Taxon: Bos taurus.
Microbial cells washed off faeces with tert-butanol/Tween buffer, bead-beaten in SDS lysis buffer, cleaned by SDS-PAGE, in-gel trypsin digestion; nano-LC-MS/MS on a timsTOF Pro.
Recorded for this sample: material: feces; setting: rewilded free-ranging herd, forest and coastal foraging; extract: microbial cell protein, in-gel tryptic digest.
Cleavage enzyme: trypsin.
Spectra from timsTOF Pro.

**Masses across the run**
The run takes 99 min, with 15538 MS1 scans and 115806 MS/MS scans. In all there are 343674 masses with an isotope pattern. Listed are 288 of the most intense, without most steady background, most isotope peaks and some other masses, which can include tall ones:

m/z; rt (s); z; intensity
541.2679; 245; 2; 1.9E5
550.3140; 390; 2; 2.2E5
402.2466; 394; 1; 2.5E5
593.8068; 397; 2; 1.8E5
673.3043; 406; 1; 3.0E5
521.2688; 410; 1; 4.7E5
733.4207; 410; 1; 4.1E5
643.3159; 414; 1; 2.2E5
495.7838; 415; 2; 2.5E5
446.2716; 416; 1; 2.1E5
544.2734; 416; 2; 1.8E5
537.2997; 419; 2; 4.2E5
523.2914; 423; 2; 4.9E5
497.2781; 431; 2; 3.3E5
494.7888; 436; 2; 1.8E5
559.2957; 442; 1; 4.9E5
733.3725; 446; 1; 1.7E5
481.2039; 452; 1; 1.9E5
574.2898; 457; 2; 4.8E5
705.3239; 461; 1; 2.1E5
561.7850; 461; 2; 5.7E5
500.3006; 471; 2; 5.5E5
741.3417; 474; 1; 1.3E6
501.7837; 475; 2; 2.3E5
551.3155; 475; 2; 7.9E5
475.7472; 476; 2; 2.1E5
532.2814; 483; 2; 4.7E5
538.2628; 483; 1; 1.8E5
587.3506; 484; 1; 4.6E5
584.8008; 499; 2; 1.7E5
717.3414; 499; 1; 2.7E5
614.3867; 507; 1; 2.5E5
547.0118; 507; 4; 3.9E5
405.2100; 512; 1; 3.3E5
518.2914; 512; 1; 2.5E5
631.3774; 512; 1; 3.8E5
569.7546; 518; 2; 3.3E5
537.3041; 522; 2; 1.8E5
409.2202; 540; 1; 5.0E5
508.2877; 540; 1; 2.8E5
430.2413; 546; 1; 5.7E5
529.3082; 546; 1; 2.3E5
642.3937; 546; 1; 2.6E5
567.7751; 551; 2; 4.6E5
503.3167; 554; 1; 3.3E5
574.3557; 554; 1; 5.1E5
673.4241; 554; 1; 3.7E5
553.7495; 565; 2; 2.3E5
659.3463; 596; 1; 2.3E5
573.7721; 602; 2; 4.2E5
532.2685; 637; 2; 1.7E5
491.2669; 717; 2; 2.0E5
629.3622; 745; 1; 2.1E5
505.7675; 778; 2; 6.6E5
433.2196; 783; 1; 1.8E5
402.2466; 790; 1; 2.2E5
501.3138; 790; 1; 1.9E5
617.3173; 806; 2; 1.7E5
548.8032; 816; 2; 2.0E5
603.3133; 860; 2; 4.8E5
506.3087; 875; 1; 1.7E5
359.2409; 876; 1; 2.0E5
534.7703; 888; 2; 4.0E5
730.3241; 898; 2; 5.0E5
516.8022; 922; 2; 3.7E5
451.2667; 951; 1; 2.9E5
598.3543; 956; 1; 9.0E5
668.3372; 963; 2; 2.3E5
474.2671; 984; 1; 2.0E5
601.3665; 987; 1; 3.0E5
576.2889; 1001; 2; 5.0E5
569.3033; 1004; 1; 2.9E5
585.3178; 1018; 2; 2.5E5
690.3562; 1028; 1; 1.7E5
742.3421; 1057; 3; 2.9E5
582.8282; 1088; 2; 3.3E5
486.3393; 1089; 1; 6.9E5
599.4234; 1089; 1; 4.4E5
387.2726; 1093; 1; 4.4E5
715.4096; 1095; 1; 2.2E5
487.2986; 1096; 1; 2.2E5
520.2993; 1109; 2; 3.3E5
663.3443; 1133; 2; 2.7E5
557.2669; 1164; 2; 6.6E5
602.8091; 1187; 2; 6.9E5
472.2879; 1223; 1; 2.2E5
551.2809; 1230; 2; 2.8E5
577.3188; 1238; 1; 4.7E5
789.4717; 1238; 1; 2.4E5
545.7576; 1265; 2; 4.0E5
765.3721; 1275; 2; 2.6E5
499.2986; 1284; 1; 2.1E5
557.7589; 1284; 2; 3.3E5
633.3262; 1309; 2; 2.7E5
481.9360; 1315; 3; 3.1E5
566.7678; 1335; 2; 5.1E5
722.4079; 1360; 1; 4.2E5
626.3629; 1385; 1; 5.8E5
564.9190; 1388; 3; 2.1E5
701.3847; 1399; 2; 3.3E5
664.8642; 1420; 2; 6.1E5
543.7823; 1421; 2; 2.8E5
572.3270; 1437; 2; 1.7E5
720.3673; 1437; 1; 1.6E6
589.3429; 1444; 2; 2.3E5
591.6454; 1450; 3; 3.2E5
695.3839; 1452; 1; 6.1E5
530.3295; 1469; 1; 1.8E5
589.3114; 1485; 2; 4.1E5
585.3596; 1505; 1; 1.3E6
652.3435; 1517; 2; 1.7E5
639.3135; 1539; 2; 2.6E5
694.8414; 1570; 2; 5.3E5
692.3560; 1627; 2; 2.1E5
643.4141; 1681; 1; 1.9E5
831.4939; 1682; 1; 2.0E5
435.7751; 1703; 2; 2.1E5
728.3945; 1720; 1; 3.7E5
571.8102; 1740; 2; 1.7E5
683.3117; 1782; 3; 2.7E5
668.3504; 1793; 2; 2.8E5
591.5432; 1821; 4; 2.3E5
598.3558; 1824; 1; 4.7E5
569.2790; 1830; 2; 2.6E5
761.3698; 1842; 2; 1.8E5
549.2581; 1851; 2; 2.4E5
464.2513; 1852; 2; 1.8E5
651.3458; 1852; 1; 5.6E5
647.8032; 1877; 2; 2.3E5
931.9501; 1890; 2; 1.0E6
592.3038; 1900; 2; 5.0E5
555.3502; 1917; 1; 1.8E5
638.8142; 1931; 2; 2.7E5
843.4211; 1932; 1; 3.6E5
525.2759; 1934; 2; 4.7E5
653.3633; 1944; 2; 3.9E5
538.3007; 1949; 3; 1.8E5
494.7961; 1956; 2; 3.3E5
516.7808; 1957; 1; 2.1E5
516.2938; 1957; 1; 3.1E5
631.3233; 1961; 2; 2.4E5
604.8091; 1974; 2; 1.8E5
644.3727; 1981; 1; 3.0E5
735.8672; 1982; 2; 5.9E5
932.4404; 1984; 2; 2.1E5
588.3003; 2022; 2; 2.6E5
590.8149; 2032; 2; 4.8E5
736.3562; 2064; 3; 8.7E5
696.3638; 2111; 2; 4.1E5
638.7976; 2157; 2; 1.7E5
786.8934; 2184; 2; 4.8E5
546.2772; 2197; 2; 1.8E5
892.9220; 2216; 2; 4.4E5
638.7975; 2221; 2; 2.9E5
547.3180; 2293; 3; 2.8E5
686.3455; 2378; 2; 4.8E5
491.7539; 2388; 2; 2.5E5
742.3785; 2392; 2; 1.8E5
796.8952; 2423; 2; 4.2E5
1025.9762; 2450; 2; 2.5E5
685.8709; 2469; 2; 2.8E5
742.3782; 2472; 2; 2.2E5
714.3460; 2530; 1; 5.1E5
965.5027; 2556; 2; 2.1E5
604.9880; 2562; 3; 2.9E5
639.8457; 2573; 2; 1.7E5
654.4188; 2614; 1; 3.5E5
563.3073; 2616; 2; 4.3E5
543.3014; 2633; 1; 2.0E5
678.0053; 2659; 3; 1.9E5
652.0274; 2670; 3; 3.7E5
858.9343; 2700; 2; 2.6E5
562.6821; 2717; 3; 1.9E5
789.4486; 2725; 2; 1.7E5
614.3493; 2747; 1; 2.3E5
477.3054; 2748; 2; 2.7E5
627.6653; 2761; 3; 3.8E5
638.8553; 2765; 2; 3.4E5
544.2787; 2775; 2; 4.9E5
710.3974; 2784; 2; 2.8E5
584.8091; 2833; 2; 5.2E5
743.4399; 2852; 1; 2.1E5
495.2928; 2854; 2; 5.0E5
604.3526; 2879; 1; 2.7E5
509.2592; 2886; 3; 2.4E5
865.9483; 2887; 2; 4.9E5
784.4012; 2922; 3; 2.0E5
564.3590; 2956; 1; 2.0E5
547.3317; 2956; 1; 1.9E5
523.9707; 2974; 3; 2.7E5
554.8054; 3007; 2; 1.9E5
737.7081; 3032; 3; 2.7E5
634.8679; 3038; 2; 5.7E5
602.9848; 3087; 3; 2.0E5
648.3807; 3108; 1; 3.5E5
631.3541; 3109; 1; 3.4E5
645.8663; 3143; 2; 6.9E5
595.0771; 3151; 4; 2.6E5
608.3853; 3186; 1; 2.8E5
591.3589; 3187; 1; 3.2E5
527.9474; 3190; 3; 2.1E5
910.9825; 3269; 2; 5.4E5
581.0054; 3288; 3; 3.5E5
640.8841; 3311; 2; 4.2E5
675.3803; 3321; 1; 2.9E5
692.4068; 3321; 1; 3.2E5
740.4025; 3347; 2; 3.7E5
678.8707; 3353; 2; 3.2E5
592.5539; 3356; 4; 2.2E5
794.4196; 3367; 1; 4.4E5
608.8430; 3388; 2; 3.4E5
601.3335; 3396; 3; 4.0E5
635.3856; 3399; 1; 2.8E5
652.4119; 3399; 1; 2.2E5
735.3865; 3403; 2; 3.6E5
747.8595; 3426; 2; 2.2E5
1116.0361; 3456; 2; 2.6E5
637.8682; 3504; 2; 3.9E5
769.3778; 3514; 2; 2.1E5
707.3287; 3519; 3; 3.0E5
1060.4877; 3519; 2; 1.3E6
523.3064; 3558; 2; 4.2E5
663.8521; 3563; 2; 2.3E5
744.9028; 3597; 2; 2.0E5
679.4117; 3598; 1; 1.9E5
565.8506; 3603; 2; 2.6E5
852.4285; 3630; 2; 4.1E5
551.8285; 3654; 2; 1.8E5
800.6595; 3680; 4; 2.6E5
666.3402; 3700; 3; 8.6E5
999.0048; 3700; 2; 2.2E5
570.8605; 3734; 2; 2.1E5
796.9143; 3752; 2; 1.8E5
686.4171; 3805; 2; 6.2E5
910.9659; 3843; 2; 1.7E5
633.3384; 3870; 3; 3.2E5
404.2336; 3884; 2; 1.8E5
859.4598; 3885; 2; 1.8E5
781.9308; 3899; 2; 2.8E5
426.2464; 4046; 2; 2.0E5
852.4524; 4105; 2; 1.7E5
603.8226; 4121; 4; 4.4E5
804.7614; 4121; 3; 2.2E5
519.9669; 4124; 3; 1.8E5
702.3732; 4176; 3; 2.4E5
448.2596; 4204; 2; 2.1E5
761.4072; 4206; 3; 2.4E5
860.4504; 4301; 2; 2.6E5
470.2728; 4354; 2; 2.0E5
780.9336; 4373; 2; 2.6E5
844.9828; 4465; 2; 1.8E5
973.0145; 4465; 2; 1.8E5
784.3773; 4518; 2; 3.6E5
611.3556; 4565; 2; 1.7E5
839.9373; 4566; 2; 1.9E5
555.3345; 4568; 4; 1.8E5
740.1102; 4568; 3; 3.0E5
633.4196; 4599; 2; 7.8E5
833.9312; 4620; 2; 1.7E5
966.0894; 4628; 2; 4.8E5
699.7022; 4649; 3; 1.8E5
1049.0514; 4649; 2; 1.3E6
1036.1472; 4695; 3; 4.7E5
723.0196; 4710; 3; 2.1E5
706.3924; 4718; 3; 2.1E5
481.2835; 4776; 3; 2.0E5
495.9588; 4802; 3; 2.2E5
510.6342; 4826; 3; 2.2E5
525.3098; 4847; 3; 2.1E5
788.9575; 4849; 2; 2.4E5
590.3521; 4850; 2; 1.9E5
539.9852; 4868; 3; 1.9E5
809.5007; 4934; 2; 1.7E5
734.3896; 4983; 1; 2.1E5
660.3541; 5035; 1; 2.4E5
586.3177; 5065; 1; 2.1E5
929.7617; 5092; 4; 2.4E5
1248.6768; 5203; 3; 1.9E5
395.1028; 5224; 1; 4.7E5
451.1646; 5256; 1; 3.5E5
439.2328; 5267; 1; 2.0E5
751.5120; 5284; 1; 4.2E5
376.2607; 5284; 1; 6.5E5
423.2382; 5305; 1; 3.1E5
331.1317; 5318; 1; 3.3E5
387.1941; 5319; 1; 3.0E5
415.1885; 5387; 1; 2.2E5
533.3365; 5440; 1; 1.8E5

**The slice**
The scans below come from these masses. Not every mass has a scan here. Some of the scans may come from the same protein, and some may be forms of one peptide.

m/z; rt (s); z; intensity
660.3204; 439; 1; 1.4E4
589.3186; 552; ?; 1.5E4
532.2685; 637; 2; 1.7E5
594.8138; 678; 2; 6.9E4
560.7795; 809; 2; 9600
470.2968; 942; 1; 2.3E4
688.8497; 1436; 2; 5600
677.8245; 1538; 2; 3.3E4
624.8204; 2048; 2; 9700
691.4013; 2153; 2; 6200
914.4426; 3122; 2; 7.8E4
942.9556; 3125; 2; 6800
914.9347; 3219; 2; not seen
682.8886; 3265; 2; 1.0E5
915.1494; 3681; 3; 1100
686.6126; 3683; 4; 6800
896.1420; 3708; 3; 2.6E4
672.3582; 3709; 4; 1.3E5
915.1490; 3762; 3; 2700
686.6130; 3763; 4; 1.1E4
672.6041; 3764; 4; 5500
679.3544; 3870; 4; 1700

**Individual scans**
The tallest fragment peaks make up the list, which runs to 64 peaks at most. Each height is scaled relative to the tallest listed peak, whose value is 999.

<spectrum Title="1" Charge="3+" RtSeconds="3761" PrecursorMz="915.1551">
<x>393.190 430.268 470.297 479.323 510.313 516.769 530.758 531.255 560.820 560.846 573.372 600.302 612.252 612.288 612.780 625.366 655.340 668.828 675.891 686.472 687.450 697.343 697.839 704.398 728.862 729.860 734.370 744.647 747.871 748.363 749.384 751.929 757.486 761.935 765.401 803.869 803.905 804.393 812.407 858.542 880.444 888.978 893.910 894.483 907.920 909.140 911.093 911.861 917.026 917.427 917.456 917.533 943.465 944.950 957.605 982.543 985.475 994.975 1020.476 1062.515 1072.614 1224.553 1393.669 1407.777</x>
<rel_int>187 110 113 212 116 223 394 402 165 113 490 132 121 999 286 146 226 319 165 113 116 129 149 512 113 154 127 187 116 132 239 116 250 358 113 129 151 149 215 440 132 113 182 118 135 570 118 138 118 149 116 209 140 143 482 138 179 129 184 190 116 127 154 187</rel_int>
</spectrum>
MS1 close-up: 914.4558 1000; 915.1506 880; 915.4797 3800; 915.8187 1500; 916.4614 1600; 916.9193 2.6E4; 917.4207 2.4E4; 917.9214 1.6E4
Top candidate: no confident match

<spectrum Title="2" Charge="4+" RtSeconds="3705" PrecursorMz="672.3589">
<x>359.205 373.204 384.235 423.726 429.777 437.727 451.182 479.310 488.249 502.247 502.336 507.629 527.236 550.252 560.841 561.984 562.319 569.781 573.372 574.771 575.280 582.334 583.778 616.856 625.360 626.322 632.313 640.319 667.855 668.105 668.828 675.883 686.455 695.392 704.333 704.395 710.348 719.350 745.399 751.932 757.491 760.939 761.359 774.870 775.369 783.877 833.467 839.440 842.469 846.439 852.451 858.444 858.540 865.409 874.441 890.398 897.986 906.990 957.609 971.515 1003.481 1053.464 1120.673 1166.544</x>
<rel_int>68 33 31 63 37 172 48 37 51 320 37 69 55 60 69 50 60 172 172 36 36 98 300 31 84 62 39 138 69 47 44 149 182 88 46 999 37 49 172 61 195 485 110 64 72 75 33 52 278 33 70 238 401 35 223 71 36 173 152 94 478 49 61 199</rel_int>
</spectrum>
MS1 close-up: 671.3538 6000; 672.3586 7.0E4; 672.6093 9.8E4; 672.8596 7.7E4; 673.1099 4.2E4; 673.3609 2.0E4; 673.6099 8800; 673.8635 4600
Top candidate: LGGRPTYEEYLGTEYVTAIANLKK, high, 99%
Ion assignments: y13^2+ = 704.395 | y14^2+ = 760.939 | b9 = 1003.481 | y8 = 858.540 | b9^2+ = 502.247 | b10^2+ = 583.778 | y15^2+ = 842.469 | y23^3+ = 858.444 | b8 = 874.441 | b10 = 1166.544 | y7 = 757.491 | y6 = 686.455 | y16^2+ = 906.990 | b7 = 745.399 | y5 = 573.372 | b8^2+ = 437.727 | y9 = 957.609 | y12^2+ = 675.883 | b11^2+ = 640.319 | b6 = 582.334 | y17^2+ = 971.515 | y13-H2O^2+ = 695.392 | y11^2+ = 625.360 | b14^2+ = 783.877 | b14-NH3^2+ = 775.369 | precursor-H2O^4+ = 667.855 | y10^2+ = 560.841 | y14^3+ = 507.629 | b14-H2O^2+ = 774.870 | y10 = 1120.673 | y14-H2O^2+ = 751.932 | y15^3+ isotope = 562.319 | y22^3+ = 839.440 | y15^3+ = 561.984 | b13^2+ = 719.350 | internal GTEY = 451.182 | precursor-NH3^4+ = 668.105 | b12^2+ = 668.828 | y8^2+ = 429.777 | b13-H2O^2+ = 710.348 | y4 = 502.336 | y9^2+ = 479.310 | y16-H2O^2+ = 897.986 | b10-H2O^2+ = 574.771 | b15^2+ = 865.409 | b7^2+ = 373.204 | y15-H2O^2+ = 833.467 | b4 = 384.235 | y11-NH3^2+ = 616.856

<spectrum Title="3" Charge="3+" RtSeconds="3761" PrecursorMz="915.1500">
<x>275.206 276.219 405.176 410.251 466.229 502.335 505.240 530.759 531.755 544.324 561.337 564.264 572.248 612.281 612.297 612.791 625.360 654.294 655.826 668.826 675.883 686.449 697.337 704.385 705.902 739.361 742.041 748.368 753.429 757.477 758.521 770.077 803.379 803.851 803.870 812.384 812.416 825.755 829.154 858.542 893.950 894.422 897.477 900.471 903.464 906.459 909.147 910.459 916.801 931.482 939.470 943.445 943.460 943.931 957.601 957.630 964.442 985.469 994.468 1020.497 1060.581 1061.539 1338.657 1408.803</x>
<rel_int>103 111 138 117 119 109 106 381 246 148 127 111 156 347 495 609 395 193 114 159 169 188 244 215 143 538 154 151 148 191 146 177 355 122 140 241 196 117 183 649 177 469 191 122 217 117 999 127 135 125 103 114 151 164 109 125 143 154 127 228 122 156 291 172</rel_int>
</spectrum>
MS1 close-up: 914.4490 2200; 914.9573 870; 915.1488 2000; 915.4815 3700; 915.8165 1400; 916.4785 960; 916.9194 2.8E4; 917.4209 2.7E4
Top candidate: [+57.0215]-LGGRPTYEEYLGTEYVTAIANLKK, low, 45%
Ion assignments: precursor-H2O^3+ = 909.147 | y8 = 858.542 | b13-NH3^2+ = 739.361 | y11^2+ = 625.360 | b9^2+ = 530.759 | b14-H2O^2+ = 803.379 | b10^2+ = 612.281 | b12^2+ = 697.337 | b14^2+ = 812.384 | b18-H2O^2+ = 1020.497 | y13^2+ = 704.385 | y7 = 757.477 | y6 = 686.449 | y12^2+ = 675.883 | b11^2+ = 668.826 | b17-NH3^2+ = 985.469 | b14-NH3^2+ = 803.870 | b8^2+ = 466.229 | b16^2+ = 943.445 | y4 = 502.335 | y9 = 957.601 | y2 = 275.206

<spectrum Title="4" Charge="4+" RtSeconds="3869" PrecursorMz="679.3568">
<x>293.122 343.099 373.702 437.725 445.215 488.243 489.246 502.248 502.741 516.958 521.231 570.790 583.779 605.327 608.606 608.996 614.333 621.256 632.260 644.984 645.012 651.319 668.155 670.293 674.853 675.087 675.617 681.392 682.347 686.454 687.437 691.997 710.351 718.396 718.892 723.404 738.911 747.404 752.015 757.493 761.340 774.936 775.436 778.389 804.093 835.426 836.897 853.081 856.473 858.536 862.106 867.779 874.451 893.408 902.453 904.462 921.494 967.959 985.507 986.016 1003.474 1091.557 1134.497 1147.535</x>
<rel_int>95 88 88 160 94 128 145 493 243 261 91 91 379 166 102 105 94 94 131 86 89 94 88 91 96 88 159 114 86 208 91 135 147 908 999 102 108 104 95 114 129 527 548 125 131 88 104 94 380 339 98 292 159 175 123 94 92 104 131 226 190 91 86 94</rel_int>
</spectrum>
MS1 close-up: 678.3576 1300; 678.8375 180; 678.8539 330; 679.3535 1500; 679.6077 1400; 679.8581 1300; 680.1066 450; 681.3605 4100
Top candidate: LGGRPTYEEYLGT[+27.9949]EYVTAIANLKK, very low, 35%
Ion assignments: y13^2+ isotope = 718.892 | y13^2+ = 718.396 | y14^2+ isotope = 775.436 | y14^2+ = 774.936 | b9^2+ = 502.248 | y15^2+ = 856.473 | b10^2+ = 583.779 | y8 = 858.536 | y23^3+ = 867.779 | y14^3+ = 516.958 | y17^2+ isotope = 986.016 | y6 = 686.454 | b9 = 1003.474 | b8^2+ = 437.725 | b8 = 874.451 | y17^2+ = 985.507 | y7 = 757.493 | precursor-H2O^4+ = 674.853 | y16^3+ = 614.333 | precursor-NH3^4+ = 675.087

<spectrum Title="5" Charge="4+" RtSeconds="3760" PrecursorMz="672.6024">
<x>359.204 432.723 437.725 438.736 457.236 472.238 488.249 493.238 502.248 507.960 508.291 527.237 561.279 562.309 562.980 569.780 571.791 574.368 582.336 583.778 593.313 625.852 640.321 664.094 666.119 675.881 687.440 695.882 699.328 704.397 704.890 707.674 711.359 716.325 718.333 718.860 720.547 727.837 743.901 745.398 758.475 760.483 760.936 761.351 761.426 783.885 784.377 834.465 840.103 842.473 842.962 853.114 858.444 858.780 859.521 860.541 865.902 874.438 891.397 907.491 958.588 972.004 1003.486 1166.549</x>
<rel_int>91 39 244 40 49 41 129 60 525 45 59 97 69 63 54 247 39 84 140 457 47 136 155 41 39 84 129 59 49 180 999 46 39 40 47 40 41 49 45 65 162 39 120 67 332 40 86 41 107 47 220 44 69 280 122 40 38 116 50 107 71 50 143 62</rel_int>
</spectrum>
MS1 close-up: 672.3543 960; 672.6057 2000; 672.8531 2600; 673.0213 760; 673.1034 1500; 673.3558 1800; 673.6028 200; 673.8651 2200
Against scan 2, this peptide measures about 0.97 Da heavier. Shared peaks include that scan's b8, b8^2+, b9, b9^2+, b10, b10^2+, b11^2+ and b14^2+. Moved by the same mass, divided by the ion's charge: scan 2's y6 to 687.440, y7 to 758.475, y8 to 859.521, y9 to 958.588, y11^2+ to 625.852.
Top candidate: LGGRPTYEEYLGTEYVTAIAN[+0.9840]LKK, fairly high, 90%
Ion assignments: y13^2+ = 704.890 | b9^2+ = 502.248 | b10^2+ = 583.778 | y14^2+ = 761.426 | y23^3+ = 858.780 | b8^2+ = 437.725 | y15^2+ = 842.962 | y7 = 758.475 | b11^2+ = 640.321 | b9 = 1003.486 | b6 = 582.336 | y11^2+ = 625.852 | y6 = 687.440 | y8 = 859.521 | b8 = 874.438 | y16^2+ = 907.491 | y9 = 958.588 | b7 = 745.398 | y15^3+ = 562.309 | b10 = 1166.549 | b9-H2O^2+ = 493.238 | y14^3+ isotope = 508.291 | y13-H2O^2+ = 695.882 | y17^2+ = 972.004 | y14^3+ = 507.960 | b14^2+ = 783.885

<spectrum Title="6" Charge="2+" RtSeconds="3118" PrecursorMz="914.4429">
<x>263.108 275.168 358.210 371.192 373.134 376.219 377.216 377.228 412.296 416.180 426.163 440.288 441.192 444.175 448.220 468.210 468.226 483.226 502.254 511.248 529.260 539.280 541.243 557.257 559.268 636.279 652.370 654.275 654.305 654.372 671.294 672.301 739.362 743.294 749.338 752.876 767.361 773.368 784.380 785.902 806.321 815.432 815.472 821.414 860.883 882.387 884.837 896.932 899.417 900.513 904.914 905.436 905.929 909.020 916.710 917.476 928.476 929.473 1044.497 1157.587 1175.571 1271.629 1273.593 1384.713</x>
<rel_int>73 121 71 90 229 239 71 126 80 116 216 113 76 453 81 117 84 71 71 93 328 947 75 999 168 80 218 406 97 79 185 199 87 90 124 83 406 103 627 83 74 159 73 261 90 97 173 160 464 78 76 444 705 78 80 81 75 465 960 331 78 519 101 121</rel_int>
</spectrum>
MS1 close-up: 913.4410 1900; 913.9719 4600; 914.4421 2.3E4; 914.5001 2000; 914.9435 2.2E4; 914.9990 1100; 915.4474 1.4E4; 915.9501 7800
Top candidate: GEADALNLDGGYIYTAGK, high, 99%
Ion assignments: b6 = 557.257 | y10 = 1044.497 | y5 = 539.280 | precursor-NH3^2+ = 905.929 | b8 = 784.380 | y12 = 1271.629 | y9 = 929.473 | b9 = 899.417 | b5 = 444.175 | precursor-H2O^2+ = 905.436 | b7-NH3 = 654.275 | b8-NH3 = 767.361 | y11 = 1157.587 | a6 = 529.260 | y16^2+ = 821.414 | y4 = 376.219 | b4 = 373.134 | y6 = 652.370 | b5-H2O = 426.163 | b7 = 671.294 | y7 = 815.432 | y3 = 275.168 | y13 = 1384.713 | a5 = 416.180 | b9-NH3 = 882.387 | internal ADAL = 371.192 | y15^2+ = 785.902 | y4-H2O = 358.210

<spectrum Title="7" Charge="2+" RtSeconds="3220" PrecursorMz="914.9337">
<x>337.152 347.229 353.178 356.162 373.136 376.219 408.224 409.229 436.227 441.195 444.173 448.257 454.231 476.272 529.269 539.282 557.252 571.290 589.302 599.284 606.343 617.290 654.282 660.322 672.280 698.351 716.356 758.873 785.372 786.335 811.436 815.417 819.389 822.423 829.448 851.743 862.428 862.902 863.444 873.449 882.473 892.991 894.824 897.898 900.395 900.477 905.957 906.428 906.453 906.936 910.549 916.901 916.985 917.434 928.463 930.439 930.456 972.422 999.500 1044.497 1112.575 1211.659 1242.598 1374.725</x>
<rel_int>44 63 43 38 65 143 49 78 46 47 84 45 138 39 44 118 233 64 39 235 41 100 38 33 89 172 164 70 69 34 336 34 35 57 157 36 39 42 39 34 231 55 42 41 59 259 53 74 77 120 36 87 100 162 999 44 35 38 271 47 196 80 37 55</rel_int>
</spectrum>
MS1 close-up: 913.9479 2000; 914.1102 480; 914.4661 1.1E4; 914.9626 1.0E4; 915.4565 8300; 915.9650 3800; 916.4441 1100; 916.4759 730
Against scan 6, this peptide measures about 0.98 Da heavier. Recurring here: scan 6's b4, b5, b6, y4, y5 and y10. Moved by the same mass: scan 6's b7 to 672.280, b8 to 785.372, b9 to 900.395.
Top candidate: GEADALN[+0.9840]LDGGYIYTAGK, high, 98%
Ion assignments: b6 = 557.252 | y4 = 376.219 | precursor-NH3^2+ isotope = 906.936 | y5 = 539.282 | b7 = 672.280 | b5 = 444.173 | precursor-NH3^2+ = 906.428 | b8 = 785.372 | b4 = 373.136 | b9 = 900.395 | y10 = 1044.497 | b7-H2O = 654.282

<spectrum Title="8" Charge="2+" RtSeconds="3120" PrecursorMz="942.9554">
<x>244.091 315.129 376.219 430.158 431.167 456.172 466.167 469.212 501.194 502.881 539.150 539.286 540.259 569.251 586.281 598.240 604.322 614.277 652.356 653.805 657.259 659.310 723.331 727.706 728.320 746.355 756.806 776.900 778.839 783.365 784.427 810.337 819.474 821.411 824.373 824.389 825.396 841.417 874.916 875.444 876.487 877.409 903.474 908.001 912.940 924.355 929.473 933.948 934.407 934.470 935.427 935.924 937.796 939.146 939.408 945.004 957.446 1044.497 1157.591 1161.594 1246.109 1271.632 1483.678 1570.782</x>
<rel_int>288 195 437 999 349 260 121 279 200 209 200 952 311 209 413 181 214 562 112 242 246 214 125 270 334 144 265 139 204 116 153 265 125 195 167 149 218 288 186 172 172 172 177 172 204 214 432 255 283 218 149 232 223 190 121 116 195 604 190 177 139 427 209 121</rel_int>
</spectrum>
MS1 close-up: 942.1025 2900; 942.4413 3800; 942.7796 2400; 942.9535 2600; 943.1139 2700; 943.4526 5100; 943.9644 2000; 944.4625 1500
Relative to scan 6, this peptide measures about 57.03 Da heavier. Recurring here: that scan's y4, y5, y6, y9, y10, y11, y12 and y16^2+. Shifted by that mass: that scan's b4 to 430.158, b5 to 501.194, b6 to 614.277, b7 to 728.320, b8 to 841.417.
Top candidate: [+57.0215]-GEADALNLDGGYIYTAGK, medium, 75%
Ion assignments: b4 = 430.158 | y5 = 539.286 | y10 = 1044.497 | b6 = 614.277 | y4 = 376.219 | y9 = 929.473 | y12 = 1271.632 | a6 = 586.281 | b7 = 728.320 | b2 = 244.091 | b8 = 841.417 | precursor-H2O^2+ = 933.948 | b5 = 501.194 | b3 = 315.129 | y16^2+ = 821.411 | y11 = 1157.591 | y17-NH3^2+ = 877.409 | b8-NH3 = 824.373 | b9-NH3 = 939.408 | y15 = 1570.782 | y6 = 652.356

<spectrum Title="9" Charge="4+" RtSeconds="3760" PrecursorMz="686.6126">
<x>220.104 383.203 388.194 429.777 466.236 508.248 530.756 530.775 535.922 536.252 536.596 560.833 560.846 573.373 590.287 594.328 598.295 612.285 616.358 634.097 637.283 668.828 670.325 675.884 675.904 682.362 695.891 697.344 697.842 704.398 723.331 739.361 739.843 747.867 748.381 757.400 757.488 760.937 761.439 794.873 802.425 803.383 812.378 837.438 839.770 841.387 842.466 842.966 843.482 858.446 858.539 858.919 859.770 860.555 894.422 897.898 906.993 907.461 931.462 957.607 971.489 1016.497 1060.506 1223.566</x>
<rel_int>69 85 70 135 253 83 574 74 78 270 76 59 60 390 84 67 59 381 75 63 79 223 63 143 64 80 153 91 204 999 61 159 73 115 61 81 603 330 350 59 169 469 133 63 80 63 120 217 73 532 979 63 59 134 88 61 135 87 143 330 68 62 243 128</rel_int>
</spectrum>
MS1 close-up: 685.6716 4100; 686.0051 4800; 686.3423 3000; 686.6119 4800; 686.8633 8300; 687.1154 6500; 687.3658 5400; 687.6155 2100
Top candidate: not identified

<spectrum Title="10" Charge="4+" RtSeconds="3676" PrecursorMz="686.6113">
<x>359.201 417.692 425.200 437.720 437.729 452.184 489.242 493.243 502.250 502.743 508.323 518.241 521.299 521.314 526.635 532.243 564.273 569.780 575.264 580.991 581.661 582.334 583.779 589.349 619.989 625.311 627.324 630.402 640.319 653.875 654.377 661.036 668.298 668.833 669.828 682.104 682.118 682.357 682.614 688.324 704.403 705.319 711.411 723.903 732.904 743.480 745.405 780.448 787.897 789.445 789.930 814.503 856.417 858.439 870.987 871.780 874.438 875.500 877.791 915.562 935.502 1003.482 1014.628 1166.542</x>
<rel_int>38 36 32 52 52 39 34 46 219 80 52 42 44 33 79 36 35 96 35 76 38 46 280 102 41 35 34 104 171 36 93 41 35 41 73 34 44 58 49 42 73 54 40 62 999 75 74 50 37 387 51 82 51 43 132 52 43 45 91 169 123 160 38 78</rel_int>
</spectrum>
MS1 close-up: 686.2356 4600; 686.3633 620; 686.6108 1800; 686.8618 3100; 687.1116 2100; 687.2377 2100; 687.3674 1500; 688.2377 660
Compared with scan 2, the neutral mass is about 57.01 Da heavier. The peaks in common include that scan's b8, b8^2+, b9, b9^2+, b10, b10^2+, b11^2+ and b12^2+. Shifted by that mass, divided by the ion's charge: that scan's y6 to 743.480, y7 to 814.503, y8 to 915.562, y9 to 1014.628, y10^2+ to 589.349.
Top candidate: LGGRPTYEEYLGTEYVTAIANLK[+57.0215]K, medium, 65%; LGGRPTYEEYLGTEYVTAIANLKK[+57.0215], very low, 5%
The peaks do not settle the modification site.
Ion assignments (top candidate): y13^2+ = 732.904 | y14^2+ = 789.445 | b10^2+ = 583.779 | b9^2+ = 502.250 | b11^2+ = 640.319 | y8 = 915.562 | b9 = 1003.482 | y15^2+ = 870.987 | y16^2+ = 935.502 | y5 = 630.402 | y10^2+ = 589.349 | y7 = 814.503 | y14^3+ = 526.635 | b10 = 1166.542 | y15^3+ = 580.991 | y6 = 743.480 | b7 = 745.405 | y12^2+ = 704.403 | y13-H2O^2+ = 723.903 | precursor-NH3^4+ = 682.357 | b8^2+ = 437.720 | b8-H2O = 856.417 | y14-H2O^2+ = 780.448 | precursor-NH3^4+ isotope = 682.614 | b9-H2O^2+ = 493.243 | b6 = 582.334 | b8 = 874.438 | y22^3+ = 858.439 | b12^2+ = 668.833 | y9 = 1014.628 | y11^2+ = 653.875 | b10-NH3^2+ = 575.264 | precursor-H2O^4+ = 682.104

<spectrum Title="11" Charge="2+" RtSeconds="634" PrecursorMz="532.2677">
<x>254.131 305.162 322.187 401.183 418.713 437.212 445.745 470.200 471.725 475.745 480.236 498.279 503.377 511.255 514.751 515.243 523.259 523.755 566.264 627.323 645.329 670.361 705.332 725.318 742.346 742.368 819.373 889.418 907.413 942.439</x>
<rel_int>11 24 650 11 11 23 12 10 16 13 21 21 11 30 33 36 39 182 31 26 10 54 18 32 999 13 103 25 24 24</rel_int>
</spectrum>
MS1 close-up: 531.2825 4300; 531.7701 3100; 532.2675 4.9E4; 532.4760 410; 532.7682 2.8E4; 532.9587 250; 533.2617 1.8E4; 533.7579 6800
Top candidate: NLNREDFR, fairly high, 95%
Ion assignments: b6 = 742.346 | y2 = 322.187 | precursor-NH3^2+ = 523.755 | y6-NH3 = 819.373 | precursor-H2O^2+ = 523.259 | b6-NH3 = 725.318 | y4 = 566.264 | b5 = 627.323 | b7 = 889.418 | y2-NH3 = 305.162 | y3 = 437.212 | b4 = 498.279 | y5-NH3 = 705.332

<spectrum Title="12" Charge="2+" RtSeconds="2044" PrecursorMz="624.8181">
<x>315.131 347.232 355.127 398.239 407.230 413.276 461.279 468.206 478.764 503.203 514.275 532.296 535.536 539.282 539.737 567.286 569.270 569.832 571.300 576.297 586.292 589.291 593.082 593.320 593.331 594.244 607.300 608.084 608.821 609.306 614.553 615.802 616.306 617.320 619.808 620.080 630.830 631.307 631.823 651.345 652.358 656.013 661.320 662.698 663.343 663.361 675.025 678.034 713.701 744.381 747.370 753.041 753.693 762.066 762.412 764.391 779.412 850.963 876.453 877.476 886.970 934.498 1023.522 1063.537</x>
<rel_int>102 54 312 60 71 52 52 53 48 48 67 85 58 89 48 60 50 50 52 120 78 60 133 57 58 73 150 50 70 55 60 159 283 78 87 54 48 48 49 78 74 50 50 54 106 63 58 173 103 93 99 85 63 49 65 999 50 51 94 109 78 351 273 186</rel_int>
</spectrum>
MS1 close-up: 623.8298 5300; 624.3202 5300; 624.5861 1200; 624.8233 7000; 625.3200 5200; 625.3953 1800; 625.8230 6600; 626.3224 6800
Top candidate: ANEGLTW[+15.9949]NSLK, fairly high, 90%
Ion assignments: y6 = 764.391 | y8 = 934.498 | b4-NH3 = 355.127 | precursor-NH3^2+ = 616.306 | y9 = 1063.537 | precursor-H2O^2+ = 615.802 | y7 = 877.476 | y5 = 663.343 | b3 = 315.131 | y6-NH3 = 747.370 | b6 = 586.292 | y10^2+ = 589.291 | y3 = 347.232 | b5-NH3 = 468.206 | y4 = 461.279

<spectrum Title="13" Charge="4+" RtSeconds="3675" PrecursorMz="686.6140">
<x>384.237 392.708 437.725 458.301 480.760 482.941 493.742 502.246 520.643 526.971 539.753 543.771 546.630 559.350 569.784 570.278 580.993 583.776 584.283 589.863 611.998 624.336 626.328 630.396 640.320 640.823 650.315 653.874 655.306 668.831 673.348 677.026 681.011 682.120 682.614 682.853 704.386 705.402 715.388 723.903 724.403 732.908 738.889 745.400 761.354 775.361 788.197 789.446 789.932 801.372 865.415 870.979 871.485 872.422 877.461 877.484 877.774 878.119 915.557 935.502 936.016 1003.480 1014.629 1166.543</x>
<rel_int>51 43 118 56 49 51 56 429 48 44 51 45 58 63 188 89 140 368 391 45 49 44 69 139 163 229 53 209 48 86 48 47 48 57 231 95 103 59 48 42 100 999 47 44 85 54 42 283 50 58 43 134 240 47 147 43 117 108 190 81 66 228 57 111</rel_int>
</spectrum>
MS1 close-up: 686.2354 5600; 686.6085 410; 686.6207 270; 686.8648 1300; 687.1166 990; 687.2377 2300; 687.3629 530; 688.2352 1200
Against scan 2, this peptide measures about 57.02 Da heavier. The peaks in common include scan 2's b8^2+, b9, b9^2+, b10, b10^2+, b11^2+, b12^2+ and b15^2+. Shifted by that mass, divided by the ion's charge: that scan's y4 to 559.350, y5 to 630.396, y8 to 915.557, y9 to 1014.629, y11^2+ to 653.874.
Top candidate: LGGRPTYEEYLGTEYVTAIANLK[+57.0215]K, medium, 65%; LGGRPTYEEYLGTEYVTAIANLKK[+57.0215], very low, 5%
The peaks do not settle the modification site.
Ion assignments (top candidate): y13^2+ = 732.908 | b9^2+ = 502.246 | b10^2+ isotope = 584.283 | b10^2+ = 583.776 | y14^2+ = 789.446 | y15^2+ isotope = 871.485 | b11^2+ isotope = 640.823 | b9 = 1003.480 | y11^2+ = 653.874 | y8 = 915.557 | b11^2+ = 640.320 | y23^3+ = 877.461 | y15^3+ = 580.993 | y5 = 630.396 | y15^2+ = 870.979 | b8^2+ = 437.725 | b10 = 1166.543 | y12^2+ = 704.386 | y13-NH3^2+ = 724.403 | b12^2+ = 668.831 | y16^2+ = 935.502 | y4 = 559.350 | precursor-H2O^4+ = 682.120 | y9 = 1014.629 | b9-NH3^2+ = 493.742 | b14-NH3^2+ = 775.361 | b4 = 384.237 | b7 = 745.400 | b15^2+ = 865.415 | y13-H2O^2+ = 723.903

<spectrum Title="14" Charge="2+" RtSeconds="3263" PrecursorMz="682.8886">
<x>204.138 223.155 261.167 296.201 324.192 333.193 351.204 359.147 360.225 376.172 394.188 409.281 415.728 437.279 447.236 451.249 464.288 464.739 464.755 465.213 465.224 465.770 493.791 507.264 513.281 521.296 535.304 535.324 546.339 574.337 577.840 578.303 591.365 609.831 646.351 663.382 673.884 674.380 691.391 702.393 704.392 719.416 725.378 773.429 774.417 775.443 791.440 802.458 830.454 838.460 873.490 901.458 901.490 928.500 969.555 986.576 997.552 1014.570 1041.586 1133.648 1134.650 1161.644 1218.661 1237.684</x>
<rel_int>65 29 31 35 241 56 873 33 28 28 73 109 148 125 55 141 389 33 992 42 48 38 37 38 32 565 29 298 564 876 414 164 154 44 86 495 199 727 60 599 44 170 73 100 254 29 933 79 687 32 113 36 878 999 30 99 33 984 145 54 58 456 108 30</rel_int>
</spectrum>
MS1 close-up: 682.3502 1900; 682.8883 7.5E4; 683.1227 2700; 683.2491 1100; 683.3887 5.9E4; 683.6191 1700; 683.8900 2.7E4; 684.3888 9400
Top candidate: [-17.0265]-QVLLHQQALFGK, high, 99%
Ion assignments: y8 = 928.500 | y8^2+ = 464.755 | b9 = 1014.570 | y7 = 791.440 | b8 = 901.490 | b5 = 574.337 | y3 = 351.204 | precursor-NH3^2+ = 674.380 | b7 = 830.454 | b6 = 702.393 | y9^2+ = 521.296 | a5 = 546.339 | y6 = 663.382 | b10 = 1161.644 | y10^2+ = 577.840 | y4 = 464.288 | y5 = 535.324 | y7-NH3 = 774.417 | b3 = 324.192 | precursor-H2O^2+ = 673.884 | b7^2+ = 415.728 | y9 = 1041.586 | b8^2+ = 451.249 | b4 = 437.279 | a8 = 873.490 | a4 = 409.281 | b11 = 1218.661 | a9 = 986.576 | y6-NH3 = 646.351 | a7 = 802.458 | a10 isotope = 1134.650 | y3-H2O = 333.193 | a10 = 1133.648 | internal HQQA = 465.224 | b11^2+ = 609.831 | a3 = 296.201 | b9-NH3 = 997.552

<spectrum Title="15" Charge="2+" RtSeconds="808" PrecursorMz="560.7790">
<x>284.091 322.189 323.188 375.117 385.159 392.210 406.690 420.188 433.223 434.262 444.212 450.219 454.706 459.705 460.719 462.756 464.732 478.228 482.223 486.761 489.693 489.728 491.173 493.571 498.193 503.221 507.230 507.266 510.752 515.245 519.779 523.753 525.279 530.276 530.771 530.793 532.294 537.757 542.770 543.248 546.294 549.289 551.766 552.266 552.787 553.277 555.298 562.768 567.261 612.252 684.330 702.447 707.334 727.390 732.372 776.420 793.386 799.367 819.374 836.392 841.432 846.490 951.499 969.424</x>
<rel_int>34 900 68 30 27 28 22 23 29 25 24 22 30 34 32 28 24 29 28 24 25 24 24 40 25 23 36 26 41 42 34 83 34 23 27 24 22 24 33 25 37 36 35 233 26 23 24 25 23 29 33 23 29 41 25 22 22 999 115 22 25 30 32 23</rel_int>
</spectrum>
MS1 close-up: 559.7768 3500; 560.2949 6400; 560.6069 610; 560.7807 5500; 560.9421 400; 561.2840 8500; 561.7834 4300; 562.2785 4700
Top candidate: unassigned

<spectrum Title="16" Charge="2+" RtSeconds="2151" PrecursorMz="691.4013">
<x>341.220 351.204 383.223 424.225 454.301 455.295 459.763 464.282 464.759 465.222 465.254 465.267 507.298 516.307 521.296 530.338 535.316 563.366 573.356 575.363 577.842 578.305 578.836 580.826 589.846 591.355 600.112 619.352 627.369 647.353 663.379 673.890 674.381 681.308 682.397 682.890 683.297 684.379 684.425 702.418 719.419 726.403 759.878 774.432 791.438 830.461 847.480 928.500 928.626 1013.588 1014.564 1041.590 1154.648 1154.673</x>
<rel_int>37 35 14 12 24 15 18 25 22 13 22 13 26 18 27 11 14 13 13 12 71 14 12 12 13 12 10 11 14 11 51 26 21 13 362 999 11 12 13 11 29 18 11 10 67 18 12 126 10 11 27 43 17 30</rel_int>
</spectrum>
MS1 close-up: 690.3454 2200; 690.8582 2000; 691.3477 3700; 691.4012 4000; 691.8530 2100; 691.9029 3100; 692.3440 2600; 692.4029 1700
Against scan 14, this peptide measures about 17.03 Da heavier. Recurring here: scan 14's y5, y6, y7, y8, y8^2+, y9, y9^2+ and y10^2+. Shifted by that mass: scan 14's b3 to 341.220, b4 to 454.301, b5 to 591.355, b6 to 719.419, b7 to 847.480.
Top candidate: QVLLHQQALFGK, high, 99%
Ion assignments: precursor-NH3^2+ = 682.890 | precursor-H2O^2+ = 682.397 | y8 = 928.500 | y10^2+ = 577.842 | y7 = 791.438 | y6 = 663.379 | y9 = 1041.590 | b3 = 341.220 | y3 = 351.204 | y10 = 1154.673 | b6 = 719.419 | y9^2+ = 521.296 | b9-NH3 = 1014.564 | b9-H2O^2+ = 507.298 | y4 = 464.282 | b4 = 454.301 | y8^2+ = 464.759 | b7-NH3 = 830.461 | b9^2+ = 516.307 | b8^2+ = 459.763 | y11^2+ = 627.369 | y5 = 535.316 | b10^2+ = 589.846 | internal HQQA = 465.222 | a5 = 563.366 | b5-H2O = 573.356 | b10-H2O^2+ = 580.826 | b5 = 591.355 | b7 = 847.480 | b9-H2O = 1013.588

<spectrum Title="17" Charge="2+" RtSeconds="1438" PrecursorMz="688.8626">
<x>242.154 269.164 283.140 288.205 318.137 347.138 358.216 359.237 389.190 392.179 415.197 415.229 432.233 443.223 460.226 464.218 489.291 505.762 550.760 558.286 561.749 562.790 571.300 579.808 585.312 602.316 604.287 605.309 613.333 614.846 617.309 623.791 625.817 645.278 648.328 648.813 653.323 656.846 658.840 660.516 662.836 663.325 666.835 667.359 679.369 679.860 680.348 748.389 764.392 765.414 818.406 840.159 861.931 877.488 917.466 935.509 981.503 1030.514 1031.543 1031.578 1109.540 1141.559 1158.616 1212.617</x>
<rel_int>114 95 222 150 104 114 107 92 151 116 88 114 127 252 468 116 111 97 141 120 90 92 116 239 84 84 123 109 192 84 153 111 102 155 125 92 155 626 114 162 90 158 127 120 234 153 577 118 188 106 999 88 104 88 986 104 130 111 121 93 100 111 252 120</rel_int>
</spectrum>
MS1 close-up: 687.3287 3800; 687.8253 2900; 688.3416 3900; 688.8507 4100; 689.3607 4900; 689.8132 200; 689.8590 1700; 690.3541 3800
Top candidate: KANEGLTW[+15.9949]NSLK, very low, 30%
Ion assignments: y8-NH3 = 917.466 | precursor-NH3^2+ = 680.348 | b4 = 443.223 | b6 = 613.333 | y6 = 764.392 | precursor-H2O^2+ = 679.860 | b10-NH3^2+ = 550.760 | b11-H2O = 1212.617 | a4 = 415.229 | b9 = 1030.514 | y7 = 877.488

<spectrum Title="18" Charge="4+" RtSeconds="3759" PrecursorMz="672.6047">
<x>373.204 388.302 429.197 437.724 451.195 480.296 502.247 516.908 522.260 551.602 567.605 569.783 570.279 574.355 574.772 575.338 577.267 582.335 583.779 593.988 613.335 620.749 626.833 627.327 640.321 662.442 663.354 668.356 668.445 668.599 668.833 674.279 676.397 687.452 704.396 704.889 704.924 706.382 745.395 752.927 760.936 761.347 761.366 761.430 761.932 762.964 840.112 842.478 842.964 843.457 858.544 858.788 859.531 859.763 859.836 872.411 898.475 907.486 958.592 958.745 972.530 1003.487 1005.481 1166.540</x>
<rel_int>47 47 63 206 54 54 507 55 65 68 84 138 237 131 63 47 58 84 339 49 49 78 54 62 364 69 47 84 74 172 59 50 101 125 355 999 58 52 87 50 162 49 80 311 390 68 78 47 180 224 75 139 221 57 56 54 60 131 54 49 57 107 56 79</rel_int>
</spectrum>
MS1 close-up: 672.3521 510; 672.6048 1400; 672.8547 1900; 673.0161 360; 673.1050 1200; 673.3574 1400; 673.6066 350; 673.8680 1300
Same precursor as scan 5 and at about the same time. Recurring here: that scan's y6, y8, y9, y13^2+, y14^2+, y15^2+, y16^2+ and y23^3+.
Top candidate: LGGRPTYEEYLGTEYVTAIAN[+0.9840]LKK, fairly high, 95%
Ion assignments: y13^2+ = 704.889 | b9^2+ = 502.247 | y14^2+ isotope = 761.932 | b11^2+ = 640.321 | b10^2+ = 583.779 | y14^2+ = 761.430 | y8 = 859.531 | b8^2+ = 437.724 | y15^2+ = 842.964 | y23^3+ = 858.788 | y16^2+ = 907.486 | y5 = 574.355 | y6 = 687.452 | b9 = 1003.487 | b7 = 745.395 | b6 = 582.335 | precursor-NH3^4+ = 668.356 | b10 = 1166.540 | b10-H2O^2+ = 574.772 | y16-H2O^2+ = 898.475 | b12^2+ = 668.833 | y9 = 958.592 | y14-NH3^2+ = 752.927 | b7^2+ = 373.204

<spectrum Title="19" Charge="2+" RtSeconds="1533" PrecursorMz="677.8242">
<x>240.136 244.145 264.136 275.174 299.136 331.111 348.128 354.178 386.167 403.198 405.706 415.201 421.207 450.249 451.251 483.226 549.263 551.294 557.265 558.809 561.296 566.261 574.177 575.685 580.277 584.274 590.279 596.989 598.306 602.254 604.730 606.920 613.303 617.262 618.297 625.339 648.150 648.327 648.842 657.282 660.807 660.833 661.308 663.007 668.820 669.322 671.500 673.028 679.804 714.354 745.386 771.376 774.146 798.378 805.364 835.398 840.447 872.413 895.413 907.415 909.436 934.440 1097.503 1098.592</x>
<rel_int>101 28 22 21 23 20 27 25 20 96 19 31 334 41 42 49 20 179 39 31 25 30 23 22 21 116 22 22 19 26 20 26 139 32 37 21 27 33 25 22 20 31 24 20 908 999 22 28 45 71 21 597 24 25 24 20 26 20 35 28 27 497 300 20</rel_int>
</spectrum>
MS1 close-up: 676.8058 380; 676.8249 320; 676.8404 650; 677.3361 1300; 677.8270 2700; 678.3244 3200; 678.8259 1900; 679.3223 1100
Top candidate: EKYYGYTGAFR, high, 99%
Ion assignments: precursor-H2O^2+ isotope = 669.322 | precursor-H2O^2+ = 668.820 | y7 = 771.376 | y8 = 934.440 | b3 = 421.207 | y9 = 1097.503 | y5 = 551.294 | y10^2+ = 613.303 | b4 = 584.274 | b2-H2O = 240.136 | b3-H2O = 403.198 | y6 = 714.354 | y4 = 450.249 | b4-H2O = 566.261 | y9^2+ = 549.263

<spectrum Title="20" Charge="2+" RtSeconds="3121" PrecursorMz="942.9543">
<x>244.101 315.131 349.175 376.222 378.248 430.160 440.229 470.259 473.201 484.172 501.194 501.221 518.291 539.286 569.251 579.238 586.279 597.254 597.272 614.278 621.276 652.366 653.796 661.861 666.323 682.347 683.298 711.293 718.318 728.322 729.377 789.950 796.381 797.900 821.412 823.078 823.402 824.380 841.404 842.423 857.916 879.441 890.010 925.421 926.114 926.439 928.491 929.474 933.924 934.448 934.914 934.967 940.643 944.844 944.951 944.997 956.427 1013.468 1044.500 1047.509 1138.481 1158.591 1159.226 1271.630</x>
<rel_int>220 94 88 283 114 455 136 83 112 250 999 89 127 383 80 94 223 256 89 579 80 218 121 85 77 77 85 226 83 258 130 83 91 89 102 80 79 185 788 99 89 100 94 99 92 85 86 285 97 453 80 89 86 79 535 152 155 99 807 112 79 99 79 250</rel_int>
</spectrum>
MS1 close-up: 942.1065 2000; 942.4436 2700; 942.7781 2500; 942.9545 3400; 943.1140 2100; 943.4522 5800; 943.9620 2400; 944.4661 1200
Relative to scan 6, the neutral mass is about 57.02 Da heavier. Shared peaks include scan 6's y4, y5, y6, y9, y10, y12 and y16^2+. Shifted by that mass: scan 6's b4 to 430.160, b5 to 501.194, b6 to 614.278, b7 to 728.322, b8 to 841.404.
Top candidate: [+57.0215]-GEADALNLDGGYIYTAGK, low, 60%; GE[+57.0215]ADALNLDGGYIYTAGK, very low, 5%
The peaks do not settle the modification site.
Ion assignments (top candidate): b5 = 501.194 | y10 = 1044.500 | b8 = 841.404 | b6 = 614.278 | b4 = 430.160 | precursor-NH3^2+ = 934.448 | y5 = 539.286 | y9 = 929.474 | y4 = 376.222 | b7 = 728.322 | y12 = 1271.630 | b7-NH3 = 711.293 | y6 = 652.366 | b8-NH3 = 824.380 | b9 = 956.427 | a5 = 473.201 | y16^2+ = 821.412 | b10 = 1013.468 | b3 = 315.131 | b8-H2O = 823.402

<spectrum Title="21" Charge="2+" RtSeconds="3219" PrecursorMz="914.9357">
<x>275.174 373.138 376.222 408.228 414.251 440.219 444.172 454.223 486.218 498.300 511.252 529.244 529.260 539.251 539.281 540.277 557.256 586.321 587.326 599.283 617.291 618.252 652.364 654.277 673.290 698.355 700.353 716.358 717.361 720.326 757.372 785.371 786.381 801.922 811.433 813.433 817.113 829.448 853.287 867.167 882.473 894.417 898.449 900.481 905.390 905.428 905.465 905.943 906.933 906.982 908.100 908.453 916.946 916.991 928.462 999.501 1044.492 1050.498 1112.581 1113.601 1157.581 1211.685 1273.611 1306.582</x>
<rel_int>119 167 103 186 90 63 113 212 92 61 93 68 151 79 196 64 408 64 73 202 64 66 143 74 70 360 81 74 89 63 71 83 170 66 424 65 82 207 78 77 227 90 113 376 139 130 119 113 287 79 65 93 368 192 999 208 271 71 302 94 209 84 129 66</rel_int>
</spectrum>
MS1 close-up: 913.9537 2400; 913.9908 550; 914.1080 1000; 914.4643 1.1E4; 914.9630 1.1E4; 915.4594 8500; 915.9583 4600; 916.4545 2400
The same precursor as scan 7 and at about the same time. The peaks in common include scan 7's b4, b5, b6, b8, y4, y5 and y10.
Top candidate: GEADALN[+0.9840]LDGGYIYTAGK, high, 98%
Ion assignments: b6 = 557.256 | y10 = 1044.492 | y11 = 1157.581 | y5 = 539.281 | y15^2+ = 786.381 | b4 = 373.138 | a6 = 529.260 | y6 = 652.364 | y3 = 275.174 | b5 = 444.172 | y4 = 376.222 | b8 = 785.371 | b6-H2O = 539.251 | b7-H2O = 654.277 | a8 = 757.372 | internal YIY = 440.219

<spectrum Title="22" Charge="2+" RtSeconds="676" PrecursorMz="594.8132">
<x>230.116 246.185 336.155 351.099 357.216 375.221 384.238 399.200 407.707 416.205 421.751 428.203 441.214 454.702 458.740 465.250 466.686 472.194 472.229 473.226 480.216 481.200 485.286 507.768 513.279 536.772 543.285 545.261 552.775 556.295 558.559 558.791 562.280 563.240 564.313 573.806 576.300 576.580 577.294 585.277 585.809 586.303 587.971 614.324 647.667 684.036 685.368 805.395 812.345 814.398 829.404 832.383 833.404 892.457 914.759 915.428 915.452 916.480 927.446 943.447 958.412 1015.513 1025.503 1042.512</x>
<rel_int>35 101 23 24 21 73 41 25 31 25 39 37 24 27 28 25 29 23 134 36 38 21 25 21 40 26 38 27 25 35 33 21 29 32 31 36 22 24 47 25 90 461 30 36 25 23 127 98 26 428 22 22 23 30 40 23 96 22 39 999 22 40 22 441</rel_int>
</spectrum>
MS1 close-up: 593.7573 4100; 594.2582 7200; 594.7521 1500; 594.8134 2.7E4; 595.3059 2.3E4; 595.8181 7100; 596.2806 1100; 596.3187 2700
Top candidate: NLRETAEEVK, high, 99%
Ion assignments: b8 = 943.447 | precursor-NH3^2+ = 586.303 | b9 = 1042.512 | b7 = 814.398 | b8^2+ = 472.229 | b6 = 685.368 | y2 = 246.185 | y7 = 805.395 | a8 = 915.452 | precursor-H2O^2+ = 585.809 | y3 = 375.221 | b3 = 384.238 | b4 = 513.279 | b5 = 614.324 | b7^2+ = 407.707 | b7-NH3^2+ = 399.200 | a4 = 485.286 | b9-NH3 = 1025.503 | y3-H2O = 357.216

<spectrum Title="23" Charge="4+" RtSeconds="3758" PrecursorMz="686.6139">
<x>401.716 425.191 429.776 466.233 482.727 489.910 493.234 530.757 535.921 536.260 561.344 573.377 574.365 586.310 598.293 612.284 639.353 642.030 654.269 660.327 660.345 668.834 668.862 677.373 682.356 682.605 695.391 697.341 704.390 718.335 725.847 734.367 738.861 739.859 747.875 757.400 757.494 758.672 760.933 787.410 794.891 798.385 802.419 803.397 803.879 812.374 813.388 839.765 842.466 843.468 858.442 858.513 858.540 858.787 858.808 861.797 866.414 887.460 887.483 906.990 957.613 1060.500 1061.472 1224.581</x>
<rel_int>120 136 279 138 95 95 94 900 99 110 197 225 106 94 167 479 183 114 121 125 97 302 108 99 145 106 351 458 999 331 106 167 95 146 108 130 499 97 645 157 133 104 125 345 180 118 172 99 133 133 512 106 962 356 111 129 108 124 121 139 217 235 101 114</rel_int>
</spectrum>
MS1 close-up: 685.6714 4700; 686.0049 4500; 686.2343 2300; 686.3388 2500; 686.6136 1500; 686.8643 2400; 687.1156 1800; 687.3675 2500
Top candidate: [+57.0215]-LGGRPTYEEYLGTEYVTAIANLKK, very low, 30%
Ion assignments: y13^2+ = 704.390 | y8 = 858.540 | b9^2+ = 530.757 | y14^2+ = 760.933 | y23^3+ = 858.442 | y7 = 757.494 | b10^2+ = 612.284 | b12^2+ = 697.341 | y13-H2O^2+ = 695.391 | b11^2+ = 668.834 | y8^2+ = 429.776 | b9 = 1060.500 | y5 = 573.377 | y9 = 957.613 | b6 = 639.353 | b14-NH3^2+ = 803.879 | precursor-NH3^4+ = 682.356 | y16^2+ = 906.990 | b8^2+ = 466.233 | y15^2+ = 842.466 | b11-NH3^2+ = 660.327 | b7 = 802.419 | b7^2+ = 401.716 | b14^2+ = 812.374 | b13^2+ = 747.875 | precursor-NH3^4+ isotope = 682.605 | b13-H2O^2+ = 738.861

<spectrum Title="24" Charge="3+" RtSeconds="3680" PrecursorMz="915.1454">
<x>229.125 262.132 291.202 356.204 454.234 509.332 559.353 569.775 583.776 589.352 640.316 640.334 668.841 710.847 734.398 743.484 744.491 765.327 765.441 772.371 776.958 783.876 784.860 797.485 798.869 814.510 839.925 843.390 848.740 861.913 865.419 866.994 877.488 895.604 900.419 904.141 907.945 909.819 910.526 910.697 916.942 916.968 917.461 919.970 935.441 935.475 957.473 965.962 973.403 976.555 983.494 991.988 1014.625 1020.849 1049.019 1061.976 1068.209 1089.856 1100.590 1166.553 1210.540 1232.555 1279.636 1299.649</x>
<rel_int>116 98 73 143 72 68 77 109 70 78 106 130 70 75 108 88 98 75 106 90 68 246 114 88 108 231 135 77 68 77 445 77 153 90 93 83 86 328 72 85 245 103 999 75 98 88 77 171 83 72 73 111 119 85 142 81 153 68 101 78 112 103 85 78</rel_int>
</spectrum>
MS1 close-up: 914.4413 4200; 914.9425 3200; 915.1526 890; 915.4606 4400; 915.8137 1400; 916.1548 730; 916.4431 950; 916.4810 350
Top candidate: LGGRPTYEEYLGTEYVTAIANLK[+57.0215]K, very low, 35%
Ion assignments: b15^2+ = 865.419 | b14^2+ = 783.876 | y7 = 814.510 | b19-NH3^2+ = 1049.019 | y9 = 1014.625 | b18-H2O^2+ = 991.988 | b11^2+ = 640.316 | y6 = 743.484 | y7-NH3 = 797.485 | b11 = 1279.636 | y10^2+ = 589.352 | b10 = 1166.553 | y4 = 559.353 | b13-NH3^2+ = 710.847 | b10^2+ = 583.776 | b12^2+ = 668.841

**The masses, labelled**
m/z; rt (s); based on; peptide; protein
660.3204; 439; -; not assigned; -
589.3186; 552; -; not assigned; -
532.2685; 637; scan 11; NLNREDFR; LTF
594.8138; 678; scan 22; NLRETAEEVK; LTF
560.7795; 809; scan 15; not assigned; -
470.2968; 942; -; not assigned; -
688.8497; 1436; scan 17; KANEGLTW[+15.9949]NSLK (only a guess); LTF, if the peptide is right
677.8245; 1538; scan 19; EKYYGYTGAFR; LTF
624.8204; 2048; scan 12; ANEGLTW[+15.9949]NSLK; LTF
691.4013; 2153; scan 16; QVLLHQQALFGK; LTF
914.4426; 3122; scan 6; GEADALNLDGGYIYTAGK; LTF
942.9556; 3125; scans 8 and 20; [+57.0215]-GEADALNLDGGYIYTAGK (uncertain); LTF, if the peptide is right
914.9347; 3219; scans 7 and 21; GEADALN[+0.9840]LDGGYIYTAGK; LTF
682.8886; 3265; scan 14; [-17.0265]-QVLLHQQALFGK; LTF
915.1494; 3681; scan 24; LGGRPTYEEYLGTEYVTAIANLK[+57.0215]K (only a guess); LTF, if the peptide is right
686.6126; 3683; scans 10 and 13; LGGRPTYEEYLGTEYVTAIANLK[+57.0215]K (uncertain); LTF, if the peptide is right
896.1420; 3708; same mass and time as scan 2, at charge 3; LGGRPTYEEYLGTEYVTAIANLKK; LTF
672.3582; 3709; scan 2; LGGRPTYEEYLGTEYVTAIANLKK; LTF
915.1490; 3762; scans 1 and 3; [+57.0215]-LGGRPTYEEYLGTEYVTAIANLKK (only a guess); LTF, if the peptide is right
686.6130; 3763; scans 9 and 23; [+57.0215]-LGGRPTYEEYLGTEYVTAIANLKK (only a guess); LTF, if the peptide is right
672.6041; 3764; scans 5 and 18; LGGRPTYEEYLGTEYVTAIAN[+0.9840]LKK; LTF
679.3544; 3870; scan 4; LGGRPTYEEYLGT[+27.9949]EYVTAIANLKK (only a guess); LTF, if the peptide is right

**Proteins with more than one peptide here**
- Scans 2, 5, 6, 7, 11, 12, 14, 16, 18, 19, 21 and 22: 7 peptides of Lactotransferrin (LTF, P24627). These scans cover residues 349-358, 406-423, 461-471, 540-550, 582-589, 628-639 and 670-693 of its 708 residues. Scans 3, 4, 8, 10, 13, 17, 20, 23 and 24 may belong here too.